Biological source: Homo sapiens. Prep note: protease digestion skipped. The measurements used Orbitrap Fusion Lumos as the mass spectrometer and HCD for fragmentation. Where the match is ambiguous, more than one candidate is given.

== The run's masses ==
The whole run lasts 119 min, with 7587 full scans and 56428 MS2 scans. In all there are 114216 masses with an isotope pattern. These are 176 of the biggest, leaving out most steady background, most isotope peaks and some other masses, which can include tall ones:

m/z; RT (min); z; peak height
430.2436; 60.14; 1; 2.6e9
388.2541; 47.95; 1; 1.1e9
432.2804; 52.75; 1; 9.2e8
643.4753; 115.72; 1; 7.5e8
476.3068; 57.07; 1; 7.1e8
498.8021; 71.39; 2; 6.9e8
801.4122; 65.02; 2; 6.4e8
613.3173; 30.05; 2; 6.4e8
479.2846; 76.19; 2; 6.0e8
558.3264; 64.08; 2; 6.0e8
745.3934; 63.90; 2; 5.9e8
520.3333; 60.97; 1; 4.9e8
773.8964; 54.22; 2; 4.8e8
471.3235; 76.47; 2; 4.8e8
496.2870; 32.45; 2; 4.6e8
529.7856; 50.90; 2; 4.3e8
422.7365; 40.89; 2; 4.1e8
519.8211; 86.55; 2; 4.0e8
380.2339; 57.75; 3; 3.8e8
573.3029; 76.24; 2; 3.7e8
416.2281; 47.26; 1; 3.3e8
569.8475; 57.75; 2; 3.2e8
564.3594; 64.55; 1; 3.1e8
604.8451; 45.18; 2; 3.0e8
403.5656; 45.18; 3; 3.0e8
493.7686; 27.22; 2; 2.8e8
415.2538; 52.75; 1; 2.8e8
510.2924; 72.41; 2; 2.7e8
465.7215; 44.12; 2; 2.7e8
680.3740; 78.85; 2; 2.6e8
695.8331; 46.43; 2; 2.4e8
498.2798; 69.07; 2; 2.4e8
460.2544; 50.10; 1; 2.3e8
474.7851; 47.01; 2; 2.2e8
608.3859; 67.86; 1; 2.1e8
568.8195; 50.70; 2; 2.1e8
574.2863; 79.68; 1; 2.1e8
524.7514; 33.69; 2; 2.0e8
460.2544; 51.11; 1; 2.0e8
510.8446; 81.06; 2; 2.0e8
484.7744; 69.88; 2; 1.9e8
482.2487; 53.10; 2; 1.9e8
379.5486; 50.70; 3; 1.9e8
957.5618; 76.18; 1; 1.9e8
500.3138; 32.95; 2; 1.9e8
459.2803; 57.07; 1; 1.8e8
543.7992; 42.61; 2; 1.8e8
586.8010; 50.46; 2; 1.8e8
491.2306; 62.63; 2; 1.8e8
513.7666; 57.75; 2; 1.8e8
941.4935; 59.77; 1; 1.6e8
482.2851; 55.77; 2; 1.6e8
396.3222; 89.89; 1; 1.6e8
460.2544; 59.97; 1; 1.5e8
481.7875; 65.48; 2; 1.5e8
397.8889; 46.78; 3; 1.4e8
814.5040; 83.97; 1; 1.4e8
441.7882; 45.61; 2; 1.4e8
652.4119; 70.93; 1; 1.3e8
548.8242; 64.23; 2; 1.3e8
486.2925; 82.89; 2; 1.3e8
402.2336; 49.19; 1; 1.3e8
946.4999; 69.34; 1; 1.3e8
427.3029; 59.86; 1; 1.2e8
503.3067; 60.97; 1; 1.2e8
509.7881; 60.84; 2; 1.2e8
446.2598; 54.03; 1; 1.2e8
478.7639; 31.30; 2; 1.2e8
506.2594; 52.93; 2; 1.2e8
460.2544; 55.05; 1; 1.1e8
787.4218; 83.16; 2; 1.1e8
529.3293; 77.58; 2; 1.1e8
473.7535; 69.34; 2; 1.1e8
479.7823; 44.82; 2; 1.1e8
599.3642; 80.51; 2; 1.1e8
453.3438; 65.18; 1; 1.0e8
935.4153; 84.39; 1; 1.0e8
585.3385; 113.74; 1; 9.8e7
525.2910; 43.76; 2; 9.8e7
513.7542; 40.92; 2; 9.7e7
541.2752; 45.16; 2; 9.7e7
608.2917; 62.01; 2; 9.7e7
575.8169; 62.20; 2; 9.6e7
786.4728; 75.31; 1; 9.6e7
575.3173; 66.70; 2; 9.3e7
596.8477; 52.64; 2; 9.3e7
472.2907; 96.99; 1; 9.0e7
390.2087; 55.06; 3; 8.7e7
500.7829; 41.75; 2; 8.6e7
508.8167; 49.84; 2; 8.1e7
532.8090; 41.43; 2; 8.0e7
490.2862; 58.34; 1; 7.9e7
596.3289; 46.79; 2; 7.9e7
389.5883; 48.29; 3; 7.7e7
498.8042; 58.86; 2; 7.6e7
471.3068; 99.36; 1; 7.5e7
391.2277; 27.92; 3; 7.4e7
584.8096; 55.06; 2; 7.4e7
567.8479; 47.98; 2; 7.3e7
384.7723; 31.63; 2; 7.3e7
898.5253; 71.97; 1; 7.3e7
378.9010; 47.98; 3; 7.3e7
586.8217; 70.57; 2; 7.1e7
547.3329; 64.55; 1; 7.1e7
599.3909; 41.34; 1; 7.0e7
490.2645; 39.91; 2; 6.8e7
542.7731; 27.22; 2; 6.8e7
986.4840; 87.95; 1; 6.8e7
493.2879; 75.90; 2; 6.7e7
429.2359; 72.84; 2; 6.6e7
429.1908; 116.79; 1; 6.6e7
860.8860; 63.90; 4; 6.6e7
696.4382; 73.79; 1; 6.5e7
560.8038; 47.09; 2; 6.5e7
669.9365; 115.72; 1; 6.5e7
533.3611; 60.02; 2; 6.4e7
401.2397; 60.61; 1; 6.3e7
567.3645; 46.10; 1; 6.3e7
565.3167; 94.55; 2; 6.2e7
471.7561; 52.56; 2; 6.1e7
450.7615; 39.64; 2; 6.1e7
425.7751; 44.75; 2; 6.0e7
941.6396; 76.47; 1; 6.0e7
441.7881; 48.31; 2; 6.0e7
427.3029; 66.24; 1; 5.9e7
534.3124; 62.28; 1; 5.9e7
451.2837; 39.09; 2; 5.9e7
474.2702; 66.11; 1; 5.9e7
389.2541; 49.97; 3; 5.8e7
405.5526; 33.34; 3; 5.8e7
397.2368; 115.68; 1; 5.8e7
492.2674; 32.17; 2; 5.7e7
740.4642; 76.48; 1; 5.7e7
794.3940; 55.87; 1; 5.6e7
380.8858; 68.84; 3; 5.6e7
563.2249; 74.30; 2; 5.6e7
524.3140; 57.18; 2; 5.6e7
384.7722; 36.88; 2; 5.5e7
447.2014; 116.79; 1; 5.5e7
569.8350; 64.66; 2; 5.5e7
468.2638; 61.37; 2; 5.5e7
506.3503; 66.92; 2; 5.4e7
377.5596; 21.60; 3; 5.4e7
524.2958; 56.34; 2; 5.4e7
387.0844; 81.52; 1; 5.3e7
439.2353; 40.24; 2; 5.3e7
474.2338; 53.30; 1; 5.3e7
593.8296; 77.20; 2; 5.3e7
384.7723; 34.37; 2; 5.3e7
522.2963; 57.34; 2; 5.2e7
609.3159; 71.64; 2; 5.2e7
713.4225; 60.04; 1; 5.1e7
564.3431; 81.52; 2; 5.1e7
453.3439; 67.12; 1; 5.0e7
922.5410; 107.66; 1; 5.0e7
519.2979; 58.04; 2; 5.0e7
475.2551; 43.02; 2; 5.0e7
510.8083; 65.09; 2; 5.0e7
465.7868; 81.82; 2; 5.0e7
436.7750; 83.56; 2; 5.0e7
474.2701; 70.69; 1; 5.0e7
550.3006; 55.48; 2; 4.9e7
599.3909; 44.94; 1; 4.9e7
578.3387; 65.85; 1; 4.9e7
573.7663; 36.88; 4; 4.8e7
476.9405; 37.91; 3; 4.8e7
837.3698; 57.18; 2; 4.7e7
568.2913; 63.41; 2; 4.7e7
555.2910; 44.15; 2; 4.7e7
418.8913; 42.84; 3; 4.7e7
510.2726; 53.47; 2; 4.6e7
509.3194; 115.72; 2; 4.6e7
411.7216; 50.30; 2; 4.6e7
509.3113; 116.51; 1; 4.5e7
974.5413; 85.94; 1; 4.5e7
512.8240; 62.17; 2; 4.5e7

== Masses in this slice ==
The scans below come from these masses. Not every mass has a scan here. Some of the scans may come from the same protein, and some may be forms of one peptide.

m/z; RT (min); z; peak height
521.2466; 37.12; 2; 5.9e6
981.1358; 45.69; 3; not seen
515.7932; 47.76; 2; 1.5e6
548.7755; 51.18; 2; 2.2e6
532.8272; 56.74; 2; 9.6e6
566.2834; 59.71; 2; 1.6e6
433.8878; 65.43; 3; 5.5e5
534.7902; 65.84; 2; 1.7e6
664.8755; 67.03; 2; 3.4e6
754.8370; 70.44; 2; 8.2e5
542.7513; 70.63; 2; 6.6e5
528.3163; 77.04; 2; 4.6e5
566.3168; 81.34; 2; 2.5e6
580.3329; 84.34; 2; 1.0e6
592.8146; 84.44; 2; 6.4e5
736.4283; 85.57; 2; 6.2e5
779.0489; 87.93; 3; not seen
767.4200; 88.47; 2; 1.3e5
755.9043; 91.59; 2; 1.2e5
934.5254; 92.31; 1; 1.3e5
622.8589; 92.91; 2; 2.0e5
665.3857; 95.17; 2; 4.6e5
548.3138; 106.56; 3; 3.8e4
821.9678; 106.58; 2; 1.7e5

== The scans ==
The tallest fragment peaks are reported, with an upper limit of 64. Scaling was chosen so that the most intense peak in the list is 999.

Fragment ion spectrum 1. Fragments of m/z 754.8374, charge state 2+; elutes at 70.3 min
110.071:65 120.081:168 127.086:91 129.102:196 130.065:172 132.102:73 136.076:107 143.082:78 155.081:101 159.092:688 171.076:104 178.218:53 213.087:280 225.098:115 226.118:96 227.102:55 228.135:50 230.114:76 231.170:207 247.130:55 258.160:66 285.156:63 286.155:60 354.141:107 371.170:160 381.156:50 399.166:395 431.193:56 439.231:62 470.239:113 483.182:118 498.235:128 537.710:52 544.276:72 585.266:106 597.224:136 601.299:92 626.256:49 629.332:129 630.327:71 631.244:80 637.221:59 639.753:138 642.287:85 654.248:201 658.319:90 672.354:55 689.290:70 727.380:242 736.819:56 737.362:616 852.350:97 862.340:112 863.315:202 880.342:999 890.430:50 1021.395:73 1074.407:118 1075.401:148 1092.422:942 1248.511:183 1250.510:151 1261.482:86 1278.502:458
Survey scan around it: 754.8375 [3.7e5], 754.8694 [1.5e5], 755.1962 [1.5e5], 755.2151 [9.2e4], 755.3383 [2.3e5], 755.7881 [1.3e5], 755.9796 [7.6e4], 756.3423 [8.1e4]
ID: SHEENGPEPDWVL - almost certain
Protein: Reticulocalbin-1 (RCN1, Q15293)
Explained peaks: 132.102 y1 | 231.170 y2 | 629.332 y5 | 225.098 b2 | 354.141 b3 | 483.182 b4 | 597.224 b5 | 654.248 b6 | 880.342 b8 | 1092.422 b10 | 1278.502 b11 | 639.753 b11²⁺ | 689.290 b12²⁺ | 637.221 b6-NH3 | 862.340 b8-H2O | 863.315 b8-NH3 | 1074.407 b10-H2O | 1075.401 b10-NH3 | 537.710 b10-H2O²⁺ | 1261.482 b11-NH3 | 631.244 b11-NH3²⁺ | 626.256 a6 | 852.350 a8 | 1250.510 a11 | 127.086 int. GP-CO | 155.081 int. GP | 213.087 int. PD | 227.102 int. PE | 258.160 int. WV-CO | 286.155 int. WV | 399.166 int. PDW | 498.235 int. PDWV | 110.071 immonium H | 159.092 immonium W

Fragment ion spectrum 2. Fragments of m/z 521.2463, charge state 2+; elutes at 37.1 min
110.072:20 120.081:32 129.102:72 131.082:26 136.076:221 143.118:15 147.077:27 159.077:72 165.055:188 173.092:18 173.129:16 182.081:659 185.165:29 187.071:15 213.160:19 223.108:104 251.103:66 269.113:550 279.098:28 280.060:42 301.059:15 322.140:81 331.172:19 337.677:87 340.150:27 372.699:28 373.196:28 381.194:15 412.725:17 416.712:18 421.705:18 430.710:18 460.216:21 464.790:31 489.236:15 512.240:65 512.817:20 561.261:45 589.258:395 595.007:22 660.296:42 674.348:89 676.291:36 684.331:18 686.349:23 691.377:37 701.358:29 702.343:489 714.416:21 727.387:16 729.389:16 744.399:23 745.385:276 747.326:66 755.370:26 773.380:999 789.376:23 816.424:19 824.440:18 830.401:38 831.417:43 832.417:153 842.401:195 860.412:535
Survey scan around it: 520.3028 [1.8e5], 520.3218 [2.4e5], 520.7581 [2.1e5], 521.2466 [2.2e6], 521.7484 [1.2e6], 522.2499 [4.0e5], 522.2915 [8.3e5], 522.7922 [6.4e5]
ID: GAAASVSASASY - highly likely; else SSREEIASY - less likely
Protein: Titin (TTN, Q8WZ42)
Explained peaks for the first candidate: 182.081 y1 | 269.113 y2 | 340.150 y3 | 702.343 b9 | 773.380 b10 | 860.412 b11 | 251.103 y2-H2O | 322.140 y3-H2O | 755.370 b10-H2O | 674.348 a9 | 745.385 a10 | 832.417 a11 | 512.240 parent-H2O²⁺ | 131.082 int. AS-CO | 159.077 int. AS | 136.076 immonium Y

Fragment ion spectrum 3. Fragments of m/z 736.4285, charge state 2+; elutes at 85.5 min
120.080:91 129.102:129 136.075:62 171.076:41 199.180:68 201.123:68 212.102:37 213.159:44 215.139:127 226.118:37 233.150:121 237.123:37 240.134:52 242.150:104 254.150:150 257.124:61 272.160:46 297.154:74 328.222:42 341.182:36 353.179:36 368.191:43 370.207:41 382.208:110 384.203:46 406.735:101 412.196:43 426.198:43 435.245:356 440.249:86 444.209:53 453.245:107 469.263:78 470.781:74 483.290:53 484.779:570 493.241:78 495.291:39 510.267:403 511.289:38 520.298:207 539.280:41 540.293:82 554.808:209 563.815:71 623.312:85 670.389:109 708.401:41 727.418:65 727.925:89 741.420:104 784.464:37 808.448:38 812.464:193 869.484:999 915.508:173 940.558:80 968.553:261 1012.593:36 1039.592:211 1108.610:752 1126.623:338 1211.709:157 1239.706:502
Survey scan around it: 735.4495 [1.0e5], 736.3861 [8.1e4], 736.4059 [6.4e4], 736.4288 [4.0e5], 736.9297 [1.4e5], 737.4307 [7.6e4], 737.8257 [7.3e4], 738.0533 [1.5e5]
ID: RTALLDAAGVASLLT - almost certain
Protein: 60 kDa heat shock protein, mitochondrial (HSPD1, P10809)
Explained peaks: 233.150 y2 | 670.389 b6 | 741.420 b7 | 812.464 b8 | 406.735 b8²⁺ | 869.484 b9 | 435.245 b9²⁺ | 968.553 b10 | 484.779 b10²⁺ | 1039.592 b11 | 520.298 b11²⁺ | 1126.623 b12 | 563.815 b12²⁺ | 1239.706 b13 | 215.139 y2-H2O | 328.222 y3-H2O | 511.289 b11-H2O²⁺ | 1108.610 b12-H2O | 554.808 b12-H2O²⁺ | 784.464 a8 | 940.558 a10 | 1211.709 a13 | 727.418 parent-H2O²⁺ | 201.123 int. SL | 254.150 int. ASL-H2O | 272.160 int. ASL | 727.925 parent-H2O²⁺+i

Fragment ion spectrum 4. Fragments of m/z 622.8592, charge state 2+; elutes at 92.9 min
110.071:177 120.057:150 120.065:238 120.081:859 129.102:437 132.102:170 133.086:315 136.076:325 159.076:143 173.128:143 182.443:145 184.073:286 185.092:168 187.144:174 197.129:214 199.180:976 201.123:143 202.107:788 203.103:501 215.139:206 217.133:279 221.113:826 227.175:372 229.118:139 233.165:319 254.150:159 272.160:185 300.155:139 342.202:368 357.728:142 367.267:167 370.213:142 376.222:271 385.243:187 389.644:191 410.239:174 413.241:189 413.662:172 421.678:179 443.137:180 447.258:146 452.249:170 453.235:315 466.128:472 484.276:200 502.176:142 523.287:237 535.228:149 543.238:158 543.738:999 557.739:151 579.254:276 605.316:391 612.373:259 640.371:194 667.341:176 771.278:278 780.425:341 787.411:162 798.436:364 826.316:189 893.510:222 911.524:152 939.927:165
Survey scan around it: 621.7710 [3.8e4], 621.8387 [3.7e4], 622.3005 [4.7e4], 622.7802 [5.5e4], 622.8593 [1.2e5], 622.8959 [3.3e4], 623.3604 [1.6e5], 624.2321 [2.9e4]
ID: LLDAAGVASLLTT - almost certain
Protein: 60 kDa heat shock protein, mitochondrial (HSPD1, P10809)
Explained peaks: 120.065 y1 | 221.113 y2 | 227.175 b2 | 342.202 b3 | 413.241 b4 | 484.276 b5 | 640.371 b7 | 798.436 b9 | 911.524 b10 | 203.103 y2-H2O | 523.287 b6-H2O | 780.425 b9-H2O | 893.510 b10-H2O | 199.180 a2 | 385.243 a4 | 612.373 a7 | 254.150 int. ASL-H2O | 272.160 int. ASL | 300.155 int. LDA

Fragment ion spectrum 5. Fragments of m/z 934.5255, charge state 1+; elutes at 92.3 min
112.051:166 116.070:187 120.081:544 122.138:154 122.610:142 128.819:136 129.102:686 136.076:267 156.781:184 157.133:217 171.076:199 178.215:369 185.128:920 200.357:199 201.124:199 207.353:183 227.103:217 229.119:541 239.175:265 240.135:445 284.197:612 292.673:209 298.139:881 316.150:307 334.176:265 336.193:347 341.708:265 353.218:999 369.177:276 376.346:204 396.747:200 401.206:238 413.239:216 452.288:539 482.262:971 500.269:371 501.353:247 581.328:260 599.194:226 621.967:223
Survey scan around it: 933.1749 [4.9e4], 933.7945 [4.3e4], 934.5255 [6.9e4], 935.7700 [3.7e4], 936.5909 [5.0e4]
ID: ALVESVFGL - highly likely; else LLGESVGIF - less likely
Protein: Hydroxylysine kinase (HYKK, A2RU49)
Explained peaks for the first candidate: 336.193 y3 | 185.128 b2 | 284.197 b3 | 413.239 b4 | 500.269 b5 | 482.262 b5-H2O | 581.328 b6-H2O | 157.133 a2 | 298.139 int. VES-H2O | 316.150 int. VES | 334.176 int. SVF | 120.081 immonium F

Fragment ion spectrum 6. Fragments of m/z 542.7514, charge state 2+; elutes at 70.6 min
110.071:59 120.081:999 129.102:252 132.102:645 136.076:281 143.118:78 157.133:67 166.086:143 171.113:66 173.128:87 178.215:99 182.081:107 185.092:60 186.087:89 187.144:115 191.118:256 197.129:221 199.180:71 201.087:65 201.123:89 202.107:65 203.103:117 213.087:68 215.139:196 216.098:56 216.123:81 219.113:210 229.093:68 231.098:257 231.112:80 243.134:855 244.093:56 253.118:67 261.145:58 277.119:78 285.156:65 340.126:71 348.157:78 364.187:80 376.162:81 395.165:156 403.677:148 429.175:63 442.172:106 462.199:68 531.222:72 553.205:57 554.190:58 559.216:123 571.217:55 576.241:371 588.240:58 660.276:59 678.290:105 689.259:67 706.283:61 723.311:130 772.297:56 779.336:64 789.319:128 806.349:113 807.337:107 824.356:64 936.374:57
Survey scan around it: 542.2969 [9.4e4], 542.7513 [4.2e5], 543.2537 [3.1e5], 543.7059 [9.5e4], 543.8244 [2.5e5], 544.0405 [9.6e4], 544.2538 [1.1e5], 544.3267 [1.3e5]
ID: FAENNFTEL - almost certain
Protein: Transcription factor PU.1 (SPI1, P17947)
Explained peaks: 132.102 y1 | 261.145 y2 | 219.113 b2 | 348.157 b3 | 462.199 b4 | 576.241 b5 | 723.311 b6 | 824.356 b7 | 243.134 y2-H2O | 559.216 b5-NH3 | 706.283 b6-NH3 | 806.349 b7-H2O | 807.337 b7-NH3 | 936.374 b8-NH3 | 191.118 a2 | 201.087 int. AE | 203.103 int. TE-CO | 213.087 int. TE-H2O | 216.098 int. EN-CO | 229.093 int. NN | 231.098 int. TE | 244.093 int. EN | 376.162 int. NNF | 429.175 int. AENN | 120.081 immonium F

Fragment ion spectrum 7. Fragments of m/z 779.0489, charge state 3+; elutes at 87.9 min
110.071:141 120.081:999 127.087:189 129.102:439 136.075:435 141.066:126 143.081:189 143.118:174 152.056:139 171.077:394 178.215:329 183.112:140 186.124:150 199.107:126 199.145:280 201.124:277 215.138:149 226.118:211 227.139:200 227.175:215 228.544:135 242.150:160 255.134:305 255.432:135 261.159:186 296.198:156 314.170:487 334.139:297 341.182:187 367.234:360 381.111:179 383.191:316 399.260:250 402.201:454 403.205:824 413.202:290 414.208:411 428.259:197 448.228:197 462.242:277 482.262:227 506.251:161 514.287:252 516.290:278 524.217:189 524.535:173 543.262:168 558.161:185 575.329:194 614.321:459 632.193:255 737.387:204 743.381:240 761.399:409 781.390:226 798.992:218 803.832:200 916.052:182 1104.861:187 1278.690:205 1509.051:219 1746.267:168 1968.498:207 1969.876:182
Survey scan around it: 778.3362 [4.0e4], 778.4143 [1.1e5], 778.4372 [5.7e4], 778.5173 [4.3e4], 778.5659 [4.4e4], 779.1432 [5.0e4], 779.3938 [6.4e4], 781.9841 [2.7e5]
ID: none found

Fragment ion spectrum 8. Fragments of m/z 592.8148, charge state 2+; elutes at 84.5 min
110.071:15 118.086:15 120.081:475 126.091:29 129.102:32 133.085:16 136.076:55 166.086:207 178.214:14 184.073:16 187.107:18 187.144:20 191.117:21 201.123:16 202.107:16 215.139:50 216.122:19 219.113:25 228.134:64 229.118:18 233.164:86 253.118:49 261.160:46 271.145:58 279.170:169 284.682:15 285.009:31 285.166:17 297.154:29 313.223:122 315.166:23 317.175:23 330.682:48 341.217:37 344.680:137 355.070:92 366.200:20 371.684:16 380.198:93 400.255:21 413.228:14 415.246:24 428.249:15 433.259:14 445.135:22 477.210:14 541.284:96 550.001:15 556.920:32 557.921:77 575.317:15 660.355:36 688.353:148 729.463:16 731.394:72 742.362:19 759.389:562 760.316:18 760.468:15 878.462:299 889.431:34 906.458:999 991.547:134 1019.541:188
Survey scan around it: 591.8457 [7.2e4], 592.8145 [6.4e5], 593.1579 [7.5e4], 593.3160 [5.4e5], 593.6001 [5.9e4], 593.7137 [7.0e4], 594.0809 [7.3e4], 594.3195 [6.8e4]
ID: RQQQFAFLF - almost certain
Protein: N-acetylneuraminate lyase (NPL, Q9BXD5)
Explained peaks: 166.086 y1 | 279.170 y2 | 285.166 b2 | 413.228 b3 | 541.284 b4 | 271.145 b4²⁺ | 688.353 b5 | 344.680 b5²⁺ | 759.389 b6 | 380.198 b6²⁺ | 906.458 b7 | 1019.541 b8 | 261.160 y2-H2O | 742.362 b6-NH3 | 371.684 b6-NH3²⁺ | 889.431 b7-NH3 | 660.355 a5 | 731.394 a6 | 878.462 a7 | 991.547 a8 | 191.117 int. FA-CO | 219.113 int. FA | 120.081 immonium F

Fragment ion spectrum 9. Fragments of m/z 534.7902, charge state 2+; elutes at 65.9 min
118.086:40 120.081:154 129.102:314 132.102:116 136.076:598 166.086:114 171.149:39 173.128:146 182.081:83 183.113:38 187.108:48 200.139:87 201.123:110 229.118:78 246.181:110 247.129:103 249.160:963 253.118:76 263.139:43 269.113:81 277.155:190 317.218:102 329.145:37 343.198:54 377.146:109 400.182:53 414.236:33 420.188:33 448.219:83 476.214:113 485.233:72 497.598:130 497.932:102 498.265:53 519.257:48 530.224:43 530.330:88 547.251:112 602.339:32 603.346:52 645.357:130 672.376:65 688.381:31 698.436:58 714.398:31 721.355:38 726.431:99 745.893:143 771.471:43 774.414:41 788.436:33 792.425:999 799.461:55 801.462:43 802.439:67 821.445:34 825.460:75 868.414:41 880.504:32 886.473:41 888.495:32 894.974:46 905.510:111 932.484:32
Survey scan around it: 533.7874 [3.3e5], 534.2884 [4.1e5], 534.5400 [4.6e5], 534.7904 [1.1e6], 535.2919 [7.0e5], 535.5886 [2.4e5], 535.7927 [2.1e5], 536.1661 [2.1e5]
ID: YIFDNVAKV - almost certain
Protein: Reticulocalbin-1 (RCN1, Q15293)
Explained peaks: 118.086 y1 | 246.181 y2 | 317.218 y3 | 530.330 y5 | 645.357 y6 | 792.425 y7 | 905.510 y8 | 277.155 b2 | 774.414 y7-H2O | 249.160 a2 | 200.139 int. AK | 329.145 int. DNV | 377.146 int. FDN | 400.182 int. DNVA | 476.214 int. FDNV | 120.081 immonium F | 136.076 immonium Y

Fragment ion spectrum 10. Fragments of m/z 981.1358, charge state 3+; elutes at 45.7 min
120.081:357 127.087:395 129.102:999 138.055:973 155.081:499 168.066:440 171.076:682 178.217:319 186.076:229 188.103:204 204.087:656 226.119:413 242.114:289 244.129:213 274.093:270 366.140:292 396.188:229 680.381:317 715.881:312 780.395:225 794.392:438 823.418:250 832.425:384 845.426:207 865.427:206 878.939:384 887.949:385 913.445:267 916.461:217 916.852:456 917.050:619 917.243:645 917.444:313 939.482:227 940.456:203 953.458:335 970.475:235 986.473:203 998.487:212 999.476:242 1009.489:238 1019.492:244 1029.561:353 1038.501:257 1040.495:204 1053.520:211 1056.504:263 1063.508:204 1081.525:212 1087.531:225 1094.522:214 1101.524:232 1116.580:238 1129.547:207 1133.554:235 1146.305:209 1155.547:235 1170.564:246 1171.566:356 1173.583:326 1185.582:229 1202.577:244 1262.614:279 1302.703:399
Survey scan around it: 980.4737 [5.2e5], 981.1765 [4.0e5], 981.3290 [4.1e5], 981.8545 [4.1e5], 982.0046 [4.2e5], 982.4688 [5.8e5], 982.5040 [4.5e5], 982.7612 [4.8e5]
ID: unknown

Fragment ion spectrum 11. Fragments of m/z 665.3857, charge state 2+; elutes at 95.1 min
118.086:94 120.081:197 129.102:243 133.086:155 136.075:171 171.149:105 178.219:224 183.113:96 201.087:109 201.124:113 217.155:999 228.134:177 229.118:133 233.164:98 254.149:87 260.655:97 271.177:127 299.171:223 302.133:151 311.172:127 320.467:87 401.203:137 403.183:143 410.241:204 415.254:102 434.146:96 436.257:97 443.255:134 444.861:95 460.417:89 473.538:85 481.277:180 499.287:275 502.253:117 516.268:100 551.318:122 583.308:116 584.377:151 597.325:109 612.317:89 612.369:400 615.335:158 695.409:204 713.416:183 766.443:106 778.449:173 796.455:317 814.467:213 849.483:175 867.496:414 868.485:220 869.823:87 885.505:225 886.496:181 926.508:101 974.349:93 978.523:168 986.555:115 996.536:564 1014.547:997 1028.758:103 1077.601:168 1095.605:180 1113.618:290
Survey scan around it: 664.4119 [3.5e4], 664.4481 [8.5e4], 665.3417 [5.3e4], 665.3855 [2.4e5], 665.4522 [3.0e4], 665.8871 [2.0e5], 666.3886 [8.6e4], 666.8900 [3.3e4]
ID: AGVASLLTTAEVVV - almost certain
Protein: 60 kDa heat shock protein, mitochondrial (HSPD1, P10809)
Explained peaks: 118.086 y1 | 217.155 y2 | 228.134 b3 | 299.171 b4 | 499.287 b6 | 612.369 b7 | 713.416 b8 | 814.467 b9 | 885.505 b10 | 1014.547 b11 | 1113.618 b12 | 481.277 b6-H2O | 695.409 b8-H2O | 796.455 b9-H2O | 867.496 b10-H2O | 996.536 b11-H2O | 1095.605 b12-H2O | 271.177 a4 | 584.377 a7 | 986.555 a11 | 183.113 int. SL-H2O | 201.087 int. AE | 201.124 int. SL | 229.118 int. EV | 302.133 int. TAE | 401.203 int. TAEV | 403.183 int. TTAE | 415.254 int. SLLT

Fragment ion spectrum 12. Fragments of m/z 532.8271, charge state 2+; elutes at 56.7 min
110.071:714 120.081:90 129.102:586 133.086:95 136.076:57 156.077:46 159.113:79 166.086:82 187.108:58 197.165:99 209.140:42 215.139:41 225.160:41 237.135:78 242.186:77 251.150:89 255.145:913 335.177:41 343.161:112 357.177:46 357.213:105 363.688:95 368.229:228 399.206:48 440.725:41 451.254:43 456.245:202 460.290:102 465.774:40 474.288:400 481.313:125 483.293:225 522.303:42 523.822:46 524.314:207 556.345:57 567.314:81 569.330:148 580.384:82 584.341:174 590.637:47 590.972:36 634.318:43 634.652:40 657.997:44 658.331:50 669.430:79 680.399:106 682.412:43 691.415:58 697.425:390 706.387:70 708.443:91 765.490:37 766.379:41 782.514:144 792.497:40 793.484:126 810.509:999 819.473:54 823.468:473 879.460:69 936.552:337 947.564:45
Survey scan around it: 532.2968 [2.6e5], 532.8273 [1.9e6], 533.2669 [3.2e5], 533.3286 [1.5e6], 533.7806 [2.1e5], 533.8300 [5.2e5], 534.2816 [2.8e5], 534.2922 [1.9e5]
ID: KLDQVIIHV - almost certain
Protein: N-acetylneuraminate lyase (NPL, Q9BXD5)
Explained peaks: 255.145 y2 | 368.229 y3 | 481.313 y4 | 580.384 y5 | 708.443 y6 | 823.468 y7 | 936.552 y8 | 242.186 b2 | 357.213 b3 | 584.341 b5 | 697.425 b6 | 810.509 b7 | 947.564 b8 | 474.288 b8²⁺ | 237.135 y2-H2O | 691.415 y6-NH3 | 225.160 b2-NH3 | 567.314 b5-NH3 | 680.399 b6-NH3 | 792.497 b7-H2O | 793.484 b7-NH3 | 465.774 b8-NH3²⁺ | 556.345 a5 | 669.430 a6 | 782.514 a7 | 523.822 parent-H2O²⁺ | 524.314 parent-NH3²⁺ | 251.150 int. IH | 343.161 int. DQV | 357.177 int. LDQ | 456.245 int. LDQV | 110.071 immonium H

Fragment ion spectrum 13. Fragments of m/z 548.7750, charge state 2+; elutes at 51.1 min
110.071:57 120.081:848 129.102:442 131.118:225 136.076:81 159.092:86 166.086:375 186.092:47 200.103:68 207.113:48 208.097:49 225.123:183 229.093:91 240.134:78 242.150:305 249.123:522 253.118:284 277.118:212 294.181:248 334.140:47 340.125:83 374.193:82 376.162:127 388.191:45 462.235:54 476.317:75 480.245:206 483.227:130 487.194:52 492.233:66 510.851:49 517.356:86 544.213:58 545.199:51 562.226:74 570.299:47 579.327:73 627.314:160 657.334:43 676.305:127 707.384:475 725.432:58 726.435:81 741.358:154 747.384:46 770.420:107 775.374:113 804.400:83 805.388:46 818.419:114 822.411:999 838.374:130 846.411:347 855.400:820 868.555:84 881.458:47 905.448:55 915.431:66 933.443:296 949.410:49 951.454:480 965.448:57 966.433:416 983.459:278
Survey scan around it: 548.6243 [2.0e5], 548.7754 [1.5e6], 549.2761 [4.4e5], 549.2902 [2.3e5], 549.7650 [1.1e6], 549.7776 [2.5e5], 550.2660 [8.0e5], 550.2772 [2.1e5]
ID: IQNNFGEKF - almost certain
Protein: GTPase IMAP family member 8 (GIMAP8, Q8ND71)
Explained peaks: 166.086 y1 | 294.181 y2 | 480.245 y4 | 627.314 y5 | 741.358 y6 | 855.400 y7 | 983.459 y8 | 492.233 y8²⁺ | 242.150 b2 | 462.235 y4-H2O | 838.374 y7-NH3 | 965.448 y8-H2O | 966.433 y8-NH3 | 483.227 y8-H2O²⁺ | 225.123 b2-NH3 | 334.140 int. FGE | 376.162 int. NNF | 120.081 immonium F

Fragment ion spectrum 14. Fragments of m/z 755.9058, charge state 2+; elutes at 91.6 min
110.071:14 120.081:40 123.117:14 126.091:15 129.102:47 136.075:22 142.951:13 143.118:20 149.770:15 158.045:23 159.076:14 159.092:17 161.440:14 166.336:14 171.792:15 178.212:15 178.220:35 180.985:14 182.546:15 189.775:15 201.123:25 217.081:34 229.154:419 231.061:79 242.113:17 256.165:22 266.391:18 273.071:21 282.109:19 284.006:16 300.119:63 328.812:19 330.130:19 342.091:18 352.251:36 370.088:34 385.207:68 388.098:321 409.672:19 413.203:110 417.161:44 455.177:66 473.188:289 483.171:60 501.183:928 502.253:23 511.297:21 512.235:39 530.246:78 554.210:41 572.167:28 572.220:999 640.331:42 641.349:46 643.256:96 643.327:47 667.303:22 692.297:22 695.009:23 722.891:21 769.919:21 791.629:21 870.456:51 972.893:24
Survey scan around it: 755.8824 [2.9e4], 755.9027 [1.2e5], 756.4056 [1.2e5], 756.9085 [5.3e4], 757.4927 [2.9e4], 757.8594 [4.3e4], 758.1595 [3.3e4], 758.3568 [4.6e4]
ID: SEEALIQVPSDIPL - highly likely
Protein: Enoyl-[acyl-carrier-protein] reductase, mitochondrial (MECR, Q9BV79)
Explained peaks: 229.154 y2 | 641.349 y6 | 217.081 b2 | 417.161 b4 | 530.246 b5 | 643.327 b6 | 870.456 b8 | 512.235 b5-H2O | 502.253 a5

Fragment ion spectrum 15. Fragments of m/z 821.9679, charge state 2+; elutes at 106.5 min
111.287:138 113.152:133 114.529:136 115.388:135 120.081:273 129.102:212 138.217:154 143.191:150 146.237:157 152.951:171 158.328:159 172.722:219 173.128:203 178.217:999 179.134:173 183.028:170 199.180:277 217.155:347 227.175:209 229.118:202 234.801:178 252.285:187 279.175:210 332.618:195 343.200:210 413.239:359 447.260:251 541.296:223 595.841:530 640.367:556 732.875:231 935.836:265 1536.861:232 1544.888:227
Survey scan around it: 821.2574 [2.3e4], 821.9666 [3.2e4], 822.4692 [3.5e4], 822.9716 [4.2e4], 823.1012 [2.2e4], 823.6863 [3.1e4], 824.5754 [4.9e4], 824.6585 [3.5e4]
Compared with scan 4, this peptide measures about 398.22 Da heavier. The peaks in common include that scan's b2, b4 and b7.
ID: LLDAAGVASLLTTAEVV - highly likely
Protein: 60 kDa heat shock protein, mitochondrial (HSPD1, P10809)
Explained peaks: 217.155 y2 | 227.175 b2 | 413.239 b4 | 541.296 b6 | 640.367 b7 | 199.180 a2

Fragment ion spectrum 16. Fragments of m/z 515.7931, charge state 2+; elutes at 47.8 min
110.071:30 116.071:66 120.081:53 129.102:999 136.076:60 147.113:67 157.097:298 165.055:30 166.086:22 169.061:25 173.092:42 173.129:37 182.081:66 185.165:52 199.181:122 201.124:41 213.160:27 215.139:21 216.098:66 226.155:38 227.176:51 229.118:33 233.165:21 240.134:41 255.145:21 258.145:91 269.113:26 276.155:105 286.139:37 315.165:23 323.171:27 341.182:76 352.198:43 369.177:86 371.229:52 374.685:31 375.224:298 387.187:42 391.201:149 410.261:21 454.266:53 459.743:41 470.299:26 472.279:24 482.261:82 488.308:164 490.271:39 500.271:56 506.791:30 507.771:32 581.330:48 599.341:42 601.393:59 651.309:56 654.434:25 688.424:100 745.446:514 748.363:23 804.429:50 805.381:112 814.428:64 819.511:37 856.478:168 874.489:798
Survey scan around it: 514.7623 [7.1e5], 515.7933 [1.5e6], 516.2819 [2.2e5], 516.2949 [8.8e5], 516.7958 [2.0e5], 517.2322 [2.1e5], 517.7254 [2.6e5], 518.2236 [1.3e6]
ID: GVEGSLIVEK - almost certain
Protein: 60 kDa heat shock protein, mitochondrial (HSPD1, P10809)
Explained peaks: 147.113 y1 | 276.155 y2 | 375.224 y3 | 488.308 y4 | 601.393 y5 | 688.424 y6 | 745.446 y7 | 874.489 y8 | 157.097 b2 | 286.139 b3 | 470.299 y4-H2O | 856.478 y8-H2O | 129.102 a2 | 258.145 a3 | 506.791 parent-H2O²⁺ | 173.129 int. SL-CO | 185.165 int. IV-CO | 199.181 int. LI-CO | 201.124 int. SL | 213.160 int. IV | 227.176 int. LI | 229.118 int. VE | 371.229 int. GSLI | 387.187 int. EGSL

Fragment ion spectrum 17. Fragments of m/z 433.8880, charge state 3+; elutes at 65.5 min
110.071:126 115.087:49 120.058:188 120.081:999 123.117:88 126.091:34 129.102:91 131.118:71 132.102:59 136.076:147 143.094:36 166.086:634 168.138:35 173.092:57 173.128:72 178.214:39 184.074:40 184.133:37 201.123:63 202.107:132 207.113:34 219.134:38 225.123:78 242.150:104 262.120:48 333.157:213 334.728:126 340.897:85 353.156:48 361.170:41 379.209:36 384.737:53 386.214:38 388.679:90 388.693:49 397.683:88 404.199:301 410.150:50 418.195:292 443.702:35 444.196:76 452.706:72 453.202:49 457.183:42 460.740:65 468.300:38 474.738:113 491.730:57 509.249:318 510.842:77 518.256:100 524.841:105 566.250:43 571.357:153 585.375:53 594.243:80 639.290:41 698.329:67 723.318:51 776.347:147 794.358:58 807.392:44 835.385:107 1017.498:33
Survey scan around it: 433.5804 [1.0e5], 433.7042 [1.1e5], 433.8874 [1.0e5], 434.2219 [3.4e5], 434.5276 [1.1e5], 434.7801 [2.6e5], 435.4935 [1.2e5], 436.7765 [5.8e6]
ID: LQHDFGHLSVF - almost certain
Protein: Acyl-CoA (8-3)-desaturase (FADS1, O60427)
Explained peaks: 166.086 y1 | 242.150 b2 | 379.209 b3 | 698.329 b6 | 835.385 b7 | 418.195 b7²⁺ | 474.738 b8²⁺ | 518.256 b9²⁺ | 225.123 b2-NH3 | 1017.498 b9-H2O | 509.249 b9-H2O²⁺ | 807.392 a7 | 173.128 int. LS-CO | 201.123 int. LS | 457.183 int. HDFG | 110.071 immonium H | 120.081 immonium F

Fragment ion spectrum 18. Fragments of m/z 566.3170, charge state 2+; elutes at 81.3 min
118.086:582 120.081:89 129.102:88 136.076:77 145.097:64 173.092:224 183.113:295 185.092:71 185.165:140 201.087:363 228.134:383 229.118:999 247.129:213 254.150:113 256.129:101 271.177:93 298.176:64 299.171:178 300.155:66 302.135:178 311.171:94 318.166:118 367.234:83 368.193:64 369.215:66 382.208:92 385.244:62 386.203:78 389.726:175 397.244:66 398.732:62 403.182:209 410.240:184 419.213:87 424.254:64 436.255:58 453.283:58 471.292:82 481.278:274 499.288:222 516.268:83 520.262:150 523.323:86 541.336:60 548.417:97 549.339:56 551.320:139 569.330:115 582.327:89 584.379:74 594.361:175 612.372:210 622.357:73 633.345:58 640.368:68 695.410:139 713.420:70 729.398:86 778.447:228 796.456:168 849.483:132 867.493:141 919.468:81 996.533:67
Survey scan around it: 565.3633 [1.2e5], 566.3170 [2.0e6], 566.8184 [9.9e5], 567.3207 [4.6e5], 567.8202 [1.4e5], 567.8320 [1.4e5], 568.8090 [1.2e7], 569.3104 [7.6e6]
Compared with scan 11, this peptide measures about 198.14 Da lighter. Shared peaks include scan 11's b3, b4, b6, b7, b8 and y1.
ID: AGVASLLTTAEV - almost certain
Protein: 60 kDa heat shock protein, mitochondrial (HSPD1, P10809)
Explained peaks: 118.086 y1 | 247.129 y2 | 318.166 y3 | 419.213 y4 | 520.262 y5 | 633.345 y6 | 228.134 b3 | 299.171 b4 | 386.203 b5 | 499.288 b6 | 612.372 b7 | 713.420 b8 | 229.118 y2-H2O | 300.155 y3-H2O | 368.193 b5-H2O | 481.278 b6-H2O | 594.361 b7-H2O | 695.410 b8-H2O | 796.456 b9-H2O | 867.493 b10-H2O | 996.533 b11-H2O | 271.177 a4 | 471.292 a6 | 584.379 a7 | 145.097 int. TA-CO | 173.092 int. TA | 201.087 int. AE | 302.135 int. TAE | 385.244 int. ASLL | 403.182 int. TTAE

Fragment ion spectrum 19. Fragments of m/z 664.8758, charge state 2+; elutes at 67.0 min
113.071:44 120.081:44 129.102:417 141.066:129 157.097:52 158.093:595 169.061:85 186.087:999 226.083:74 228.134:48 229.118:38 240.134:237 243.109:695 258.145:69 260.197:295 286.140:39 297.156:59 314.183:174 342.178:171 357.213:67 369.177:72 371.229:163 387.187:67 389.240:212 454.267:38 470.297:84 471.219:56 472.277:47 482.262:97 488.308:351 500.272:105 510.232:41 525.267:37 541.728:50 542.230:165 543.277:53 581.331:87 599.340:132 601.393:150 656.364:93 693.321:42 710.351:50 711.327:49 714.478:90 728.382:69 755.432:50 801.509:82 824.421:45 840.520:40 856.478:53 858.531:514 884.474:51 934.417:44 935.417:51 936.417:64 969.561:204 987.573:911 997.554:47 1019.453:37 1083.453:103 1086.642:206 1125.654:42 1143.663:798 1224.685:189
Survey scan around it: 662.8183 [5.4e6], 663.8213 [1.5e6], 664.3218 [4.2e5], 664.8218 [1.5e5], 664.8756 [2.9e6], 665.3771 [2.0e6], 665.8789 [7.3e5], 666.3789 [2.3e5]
ID: NAGVEGSLIVEKI - almost certain
Protein: 60 kDa heat shock protein, mitochondrial (HSPD1, P10809)
Explained peaks: 260.197 y2 | 389.240 y3 | 488.308 y4 | 601.393 y5 | 714.478 y6 | 801.509 y7 | 858.531 y8 | 987.573 y9 | 1086.642 y10 | 1143.663 y11 | 186.087 b2 | 243.109 b3 | 342.178 b4 | 471.219 b5 | 371.229 y3-H2O | 470.297 y4-H2O | 840.520 y8-H2O | 969.561 y9-H2O | 1125.654 y11-H2O | 599.340 y12-NH3²⁺ | 169.061 b2-NH3 | 226.083 b3-NH3 | 510.232 b6-H2O | 710.351 b8-H2O | 711.327 b8-NH3 | 824.421 b9-NH3 | 158.093 a2 | 314.183 a4 | 656.364 parent-NH3²⁺ | 129.102 int. GV-CO | 157.097 int. GV | 228.134 int. AGV | 229.118 int. VE | 240.134 int. EK-H2O | 258.145 int. EK | 286.140 int. GVE | 357.213 int. VEK | 387.187 int. EGSL

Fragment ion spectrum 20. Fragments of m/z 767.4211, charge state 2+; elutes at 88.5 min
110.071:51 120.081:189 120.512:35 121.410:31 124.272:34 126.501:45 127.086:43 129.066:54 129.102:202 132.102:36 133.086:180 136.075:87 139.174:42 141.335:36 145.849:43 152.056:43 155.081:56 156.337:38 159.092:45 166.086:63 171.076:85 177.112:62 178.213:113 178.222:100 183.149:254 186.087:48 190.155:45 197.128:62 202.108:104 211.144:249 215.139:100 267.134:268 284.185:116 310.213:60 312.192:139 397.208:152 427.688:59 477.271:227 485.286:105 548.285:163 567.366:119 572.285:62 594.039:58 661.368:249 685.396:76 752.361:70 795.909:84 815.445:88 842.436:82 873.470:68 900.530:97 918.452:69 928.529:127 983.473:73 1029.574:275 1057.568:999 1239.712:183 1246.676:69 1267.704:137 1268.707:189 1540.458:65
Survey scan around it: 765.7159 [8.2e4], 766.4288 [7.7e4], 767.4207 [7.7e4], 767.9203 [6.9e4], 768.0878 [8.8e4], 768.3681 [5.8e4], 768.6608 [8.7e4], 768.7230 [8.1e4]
ID: RVYEIPGLEPITF - almost certain
Protein: Large ribosomal subunit protein mL37 (MRPL37, Q9BZE1)
Explained peaks: 166.086 y1 | 267.134 y2 | 477.271 y4 | 873.470 y8 | 548.285 b4 | 661.368 b5 | 815.445 b7 | 928.529 b8 | 1057.568 b9 | 1267.704 b11 | 900.530 a8 | 1029.574 a9 | 1239.712 a11 | 312.192 int. PIT | 397.208 int. EIPG | 120.081 immonium F | 136.075 immonium Y | 1268.707 b11+i

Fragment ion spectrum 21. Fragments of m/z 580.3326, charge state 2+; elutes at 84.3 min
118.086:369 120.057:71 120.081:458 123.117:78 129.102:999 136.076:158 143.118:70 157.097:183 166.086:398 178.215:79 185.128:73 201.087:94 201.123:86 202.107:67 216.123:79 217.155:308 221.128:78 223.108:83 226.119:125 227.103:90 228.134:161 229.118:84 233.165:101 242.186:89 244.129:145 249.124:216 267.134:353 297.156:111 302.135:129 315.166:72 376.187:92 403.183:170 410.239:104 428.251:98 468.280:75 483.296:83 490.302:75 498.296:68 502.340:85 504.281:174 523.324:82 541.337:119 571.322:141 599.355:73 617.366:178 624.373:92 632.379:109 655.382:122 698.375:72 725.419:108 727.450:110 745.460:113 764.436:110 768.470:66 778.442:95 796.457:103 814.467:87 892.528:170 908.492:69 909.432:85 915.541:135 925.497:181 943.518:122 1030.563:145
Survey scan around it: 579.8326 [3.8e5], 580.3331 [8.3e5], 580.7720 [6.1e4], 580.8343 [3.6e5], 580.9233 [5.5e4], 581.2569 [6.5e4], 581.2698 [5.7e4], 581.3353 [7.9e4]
Compared with scan 11, this peptide measures about 170.11 Da lighter. Recurring here: scan 11's y1 and y2. Shifted by that mass: scan 11's b12 to 943.518 (b10 here).
ID: GVASLLTTAEVV - almost certain
Protein: 60 kDa heat shock protein, mitochondrial (HSPD1, P10809)
Explained peaks: 118.086 y1 | 217.155 y2 | 157.097 b2 | 228.134 b3 | 315.166 b4 | 428.251 b5 | 541.337 b6 | 814.467 b9 | 943.518 b10 | 297.156 b4-H2O | 410.239 b5-H2O | 523.324 b6-H2O | 624.373 b7-H2O | 725.419 b8-H2O | 796.457 b9-H2O | 925.497 b10-H2O | 129.102 a2 | 571.322 parent-H2O²⁺ | 302.135 int. TAE | 403.183 int. TTAE
Looks chimeric with: KDFLKIFTF, 2+, precursor 579.83. Ions: 166.086 y1 | 244.129 b2 | 267.134 y2 | 504.281 b4 | 632.379 b5 | 655.382 y5 | 745.460 b6 | 768.470 y6 | 892.528 b7 | 915.541 y7 | 1030.563 y8

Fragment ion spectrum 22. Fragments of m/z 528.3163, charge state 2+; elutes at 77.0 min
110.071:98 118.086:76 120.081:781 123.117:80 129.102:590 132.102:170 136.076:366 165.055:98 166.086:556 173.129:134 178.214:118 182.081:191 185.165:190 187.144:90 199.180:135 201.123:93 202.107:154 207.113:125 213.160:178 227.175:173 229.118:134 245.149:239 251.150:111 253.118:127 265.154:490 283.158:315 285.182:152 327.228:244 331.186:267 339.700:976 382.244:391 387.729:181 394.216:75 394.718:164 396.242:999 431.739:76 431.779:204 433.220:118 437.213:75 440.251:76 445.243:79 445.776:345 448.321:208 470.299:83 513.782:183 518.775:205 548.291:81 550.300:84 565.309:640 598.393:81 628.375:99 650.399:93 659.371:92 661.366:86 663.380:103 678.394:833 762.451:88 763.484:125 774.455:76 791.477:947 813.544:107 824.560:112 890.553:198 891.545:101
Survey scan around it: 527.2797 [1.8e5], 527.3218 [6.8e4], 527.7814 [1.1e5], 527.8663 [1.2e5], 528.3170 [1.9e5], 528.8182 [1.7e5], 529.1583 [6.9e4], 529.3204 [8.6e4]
ID: KDALHLLVF - almost certain
Protein: Integrin beta-5 (ITGB5, P18084)
Explained peaks: 166.086 y1 | 265.154 y2 | 628.375 y5 | 565.309 b5 | 283.158 b5²⁺ | 678.394 b6 | 339.700 b6²⁺ | 791.477 b7 | 396.242 b7²⁺ | 890.553 b8 | 445.776 b8²⁺ | 661.366 b6-NH3 | 331.186 b6-NH3²⁺ | 774.455 b7-NH3 | 387.729 b7-NH3²⁺ | 650.399 a6 | 763.484 a7 | 185.165 int. LV-CO | 199.180 int. LL-CO | 213.160 int. LV | 227.175 int. LL | 251.150 int. LH | 437.213 int. DALH | 110.071 immonium H | 120.081 immonium F

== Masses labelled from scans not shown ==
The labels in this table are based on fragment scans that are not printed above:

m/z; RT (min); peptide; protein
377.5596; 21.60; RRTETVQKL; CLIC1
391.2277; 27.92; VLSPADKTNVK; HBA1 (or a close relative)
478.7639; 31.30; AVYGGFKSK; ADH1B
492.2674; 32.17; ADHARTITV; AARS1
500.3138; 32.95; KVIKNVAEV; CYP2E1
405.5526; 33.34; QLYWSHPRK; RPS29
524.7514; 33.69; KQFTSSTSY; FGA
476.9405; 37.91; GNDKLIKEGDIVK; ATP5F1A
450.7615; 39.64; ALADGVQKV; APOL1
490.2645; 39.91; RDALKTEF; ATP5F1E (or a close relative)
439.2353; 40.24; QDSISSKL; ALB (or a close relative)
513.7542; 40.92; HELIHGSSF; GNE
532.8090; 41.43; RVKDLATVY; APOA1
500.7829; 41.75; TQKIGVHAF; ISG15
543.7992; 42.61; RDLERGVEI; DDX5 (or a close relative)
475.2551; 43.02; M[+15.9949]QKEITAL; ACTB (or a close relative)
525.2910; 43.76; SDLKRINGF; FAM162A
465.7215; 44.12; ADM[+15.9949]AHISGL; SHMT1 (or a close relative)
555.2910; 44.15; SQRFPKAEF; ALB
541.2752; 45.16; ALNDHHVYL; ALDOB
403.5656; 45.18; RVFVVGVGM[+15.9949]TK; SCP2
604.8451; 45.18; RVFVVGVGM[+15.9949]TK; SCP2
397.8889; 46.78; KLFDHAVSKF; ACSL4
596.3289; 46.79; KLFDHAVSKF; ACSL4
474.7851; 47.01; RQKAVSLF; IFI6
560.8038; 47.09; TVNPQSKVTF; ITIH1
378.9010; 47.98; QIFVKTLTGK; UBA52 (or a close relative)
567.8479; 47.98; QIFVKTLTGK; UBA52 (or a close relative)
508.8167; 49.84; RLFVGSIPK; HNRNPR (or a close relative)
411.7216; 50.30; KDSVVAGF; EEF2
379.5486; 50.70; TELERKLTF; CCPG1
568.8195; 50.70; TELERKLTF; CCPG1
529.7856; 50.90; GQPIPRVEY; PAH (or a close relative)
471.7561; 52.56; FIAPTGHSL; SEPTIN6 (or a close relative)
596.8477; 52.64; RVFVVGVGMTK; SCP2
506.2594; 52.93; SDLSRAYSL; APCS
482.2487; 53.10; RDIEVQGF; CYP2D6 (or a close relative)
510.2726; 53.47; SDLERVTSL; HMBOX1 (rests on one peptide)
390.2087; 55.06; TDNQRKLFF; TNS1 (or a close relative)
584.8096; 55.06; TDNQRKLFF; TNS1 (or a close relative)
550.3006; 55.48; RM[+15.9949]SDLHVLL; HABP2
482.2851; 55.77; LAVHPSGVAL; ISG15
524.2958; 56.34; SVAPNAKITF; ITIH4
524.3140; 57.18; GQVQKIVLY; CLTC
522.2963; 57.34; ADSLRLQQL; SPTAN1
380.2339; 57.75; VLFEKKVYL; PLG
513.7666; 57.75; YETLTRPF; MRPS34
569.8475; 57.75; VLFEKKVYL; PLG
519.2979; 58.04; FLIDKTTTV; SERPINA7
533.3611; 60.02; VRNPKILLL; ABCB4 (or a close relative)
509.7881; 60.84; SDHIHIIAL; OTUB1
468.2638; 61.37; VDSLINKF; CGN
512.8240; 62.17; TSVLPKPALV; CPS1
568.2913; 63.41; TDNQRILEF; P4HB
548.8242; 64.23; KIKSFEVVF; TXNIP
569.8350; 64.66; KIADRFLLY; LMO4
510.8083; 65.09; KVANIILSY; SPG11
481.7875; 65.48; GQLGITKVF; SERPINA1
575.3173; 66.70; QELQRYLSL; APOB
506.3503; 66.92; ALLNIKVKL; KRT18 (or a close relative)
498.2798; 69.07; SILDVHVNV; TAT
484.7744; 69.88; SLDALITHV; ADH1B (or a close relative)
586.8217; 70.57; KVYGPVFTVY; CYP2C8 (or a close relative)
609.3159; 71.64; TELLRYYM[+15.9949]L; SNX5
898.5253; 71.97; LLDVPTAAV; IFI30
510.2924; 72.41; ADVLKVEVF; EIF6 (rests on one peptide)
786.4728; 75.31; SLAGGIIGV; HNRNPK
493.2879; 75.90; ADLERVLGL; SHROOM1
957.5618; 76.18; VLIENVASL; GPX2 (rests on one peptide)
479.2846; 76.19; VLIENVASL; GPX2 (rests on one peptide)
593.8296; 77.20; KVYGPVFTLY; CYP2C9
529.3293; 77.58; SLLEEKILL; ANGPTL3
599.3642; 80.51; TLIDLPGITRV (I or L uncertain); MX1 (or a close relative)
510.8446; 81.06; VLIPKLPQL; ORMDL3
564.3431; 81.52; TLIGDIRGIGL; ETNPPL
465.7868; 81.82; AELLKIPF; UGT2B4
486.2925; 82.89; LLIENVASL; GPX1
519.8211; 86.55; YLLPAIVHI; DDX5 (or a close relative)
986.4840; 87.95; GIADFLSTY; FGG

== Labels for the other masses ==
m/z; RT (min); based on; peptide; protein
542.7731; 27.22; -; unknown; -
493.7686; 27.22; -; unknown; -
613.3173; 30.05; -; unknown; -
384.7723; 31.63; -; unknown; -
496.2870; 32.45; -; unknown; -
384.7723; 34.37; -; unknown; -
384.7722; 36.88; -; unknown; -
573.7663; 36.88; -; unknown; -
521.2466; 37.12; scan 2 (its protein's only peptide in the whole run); GAAASVSASASY; TTN (rests on one peptide)
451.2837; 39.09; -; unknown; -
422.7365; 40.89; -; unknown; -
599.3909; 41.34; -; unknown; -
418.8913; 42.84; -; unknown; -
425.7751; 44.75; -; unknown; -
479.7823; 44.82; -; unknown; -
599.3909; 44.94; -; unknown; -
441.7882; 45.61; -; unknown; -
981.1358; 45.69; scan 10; unknown; -
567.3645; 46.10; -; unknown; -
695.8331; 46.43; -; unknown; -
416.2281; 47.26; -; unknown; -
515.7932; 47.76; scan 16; GVEGSLIVEK; HSPD1
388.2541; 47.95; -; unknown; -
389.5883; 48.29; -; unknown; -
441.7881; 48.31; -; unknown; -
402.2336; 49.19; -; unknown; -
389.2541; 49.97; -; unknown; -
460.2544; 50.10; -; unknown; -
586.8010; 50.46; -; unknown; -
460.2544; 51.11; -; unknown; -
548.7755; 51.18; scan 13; IQNNFGEKF; GIMAP8
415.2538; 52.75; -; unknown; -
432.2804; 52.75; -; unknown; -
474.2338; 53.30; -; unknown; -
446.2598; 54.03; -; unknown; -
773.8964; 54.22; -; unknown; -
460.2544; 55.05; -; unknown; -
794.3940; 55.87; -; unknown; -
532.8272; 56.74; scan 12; KLDQVIIHV; NPL
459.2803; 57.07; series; likely an ethoxylated polymer, one of a series with steps of C2H4O; -
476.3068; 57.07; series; likely an ethoxylated polymer, one of a series with steps of C2H4O; -
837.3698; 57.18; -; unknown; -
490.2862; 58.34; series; likely an ethoxylated polymer, one of a series with steps of C2H4O; -
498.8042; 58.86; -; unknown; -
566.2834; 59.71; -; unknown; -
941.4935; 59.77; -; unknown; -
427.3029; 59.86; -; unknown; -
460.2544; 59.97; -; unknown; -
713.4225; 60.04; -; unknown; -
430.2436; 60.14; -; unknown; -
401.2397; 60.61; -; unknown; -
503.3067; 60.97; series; likely an ethoxylated polymer, one of a series with steps of C2H4O; -
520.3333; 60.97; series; likely an ethoxylated polymer, one of a series with steps of C2H4O; -
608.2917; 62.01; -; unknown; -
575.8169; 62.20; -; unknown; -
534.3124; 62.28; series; likely an ethoxylated polymer, one of a series with steps of C2H4O; -
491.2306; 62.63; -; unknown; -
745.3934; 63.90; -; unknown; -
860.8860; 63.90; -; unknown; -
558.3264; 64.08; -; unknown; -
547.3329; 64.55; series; likely an ethoxylated polymer, one of a series with steps of C2H4O; -
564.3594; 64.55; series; likely an ethoxylated polymer, one of a series with steps of C2H4O; -
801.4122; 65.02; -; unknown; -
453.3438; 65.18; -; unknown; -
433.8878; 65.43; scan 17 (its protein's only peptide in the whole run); LQHDFGHLSVF; FADS1 (rests on one peptide)
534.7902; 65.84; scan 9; YIFDNVAKV; RCN1
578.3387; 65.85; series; likely an ethoxylated polymer, one of a series with steps of C2H4O; -
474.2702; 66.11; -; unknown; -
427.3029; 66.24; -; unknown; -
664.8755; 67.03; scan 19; NAGVEGSLIVEKI; HSPD1
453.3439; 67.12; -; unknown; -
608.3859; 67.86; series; likely an ethoxylated polymer, one of a series with steps of C2H4O; -
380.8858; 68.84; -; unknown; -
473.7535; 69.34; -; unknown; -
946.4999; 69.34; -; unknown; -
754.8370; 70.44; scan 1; SHEENGPEPDWVL; RCN1
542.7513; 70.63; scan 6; FAENNFTEL; SPI1
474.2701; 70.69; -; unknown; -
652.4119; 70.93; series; likely an ethoxylated polymer, one of a series with steps of C2H4O; -
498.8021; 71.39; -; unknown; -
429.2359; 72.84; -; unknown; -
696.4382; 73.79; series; likely an ethoxylated polymer, one of a series with steps of C2H4O; -
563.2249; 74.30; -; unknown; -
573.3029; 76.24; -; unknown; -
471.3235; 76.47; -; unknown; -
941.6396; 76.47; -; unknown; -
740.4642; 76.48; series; likely an ethoxylated polymer, one of a series with steps of C2H4O; -
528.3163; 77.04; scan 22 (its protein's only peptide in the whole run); KDALHLLVF; ITGB5 (rests on one peptide)
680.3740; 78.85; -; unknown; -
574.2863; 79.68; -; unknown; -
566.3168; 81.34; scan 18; AGVASLLTTAEV; HSPD1
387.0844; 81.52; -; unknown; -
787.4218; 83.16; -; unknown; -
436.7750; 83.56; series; likely an ethoxylated polymer, one of a series with steps of C2H4O; -
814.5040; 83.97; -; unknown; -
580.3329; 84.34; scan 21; GVASLLTTAEVV; HSPD1
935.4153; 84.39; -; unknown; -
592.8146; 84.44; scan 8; RQQQFAFLF; NPL
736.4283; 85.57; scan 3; RTALLDAAGVASLLT; HSPD1
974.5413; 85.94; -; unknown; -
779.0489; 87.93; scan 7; unknown; -
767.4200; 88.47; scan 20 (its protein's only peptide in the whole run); RVYEIPGLEPITF; MRPL37 (rests on one peptide)
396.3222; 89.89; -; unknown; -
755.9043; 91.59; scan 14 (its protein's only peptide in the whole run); SEEALIQVPSDIPL; MECR (rests on one peptide)
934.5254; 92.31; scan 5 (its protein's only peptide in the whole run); ALVESVFGL; HYKK (rests on one peptide)
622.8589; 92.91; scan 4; LLDAAGVASLLTT; HSPD1
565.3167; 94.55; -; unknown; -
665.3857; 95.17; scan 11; AGVASLLTTAEVVV; HSPD1
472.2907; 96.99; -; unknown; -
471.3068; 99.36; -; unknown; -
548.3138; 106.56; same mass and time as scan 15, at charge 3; LLDAAGVASLLTTAEVV; HSPD1
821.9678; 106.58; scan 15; LLDAAGVASLLTTAEVV; HSPD1
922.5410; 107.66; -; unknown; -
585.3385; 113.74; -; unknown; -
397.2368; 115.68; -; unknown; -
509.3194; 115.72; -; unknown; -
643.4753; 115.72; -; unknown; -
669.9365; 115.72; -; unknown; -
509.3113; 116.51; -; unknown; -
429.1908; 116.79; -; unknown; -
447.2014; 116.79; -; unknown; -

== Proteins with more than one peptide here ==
- Scans 1 and 9: 2 peptides of Reticulocalbin-1 (RCN1, Q15293). These scans cover residues 115-123 and 234-246 of its 331 residues.
- Scans 3, 4, 11, 15, 16, 18, 19 and 21: 8 peptides of 60 kDa heat shock protein, mitochondrial (HSPD1, P10809). These scans cover residues 482-494 and 526-546 of its 573 residues.
- Scans 8 and 12: 2 peptides of N-acetylneuraminate lyase (NPL, Q9BXD5). These scans cover residues 77-85 and 190-198 of its 320 residues.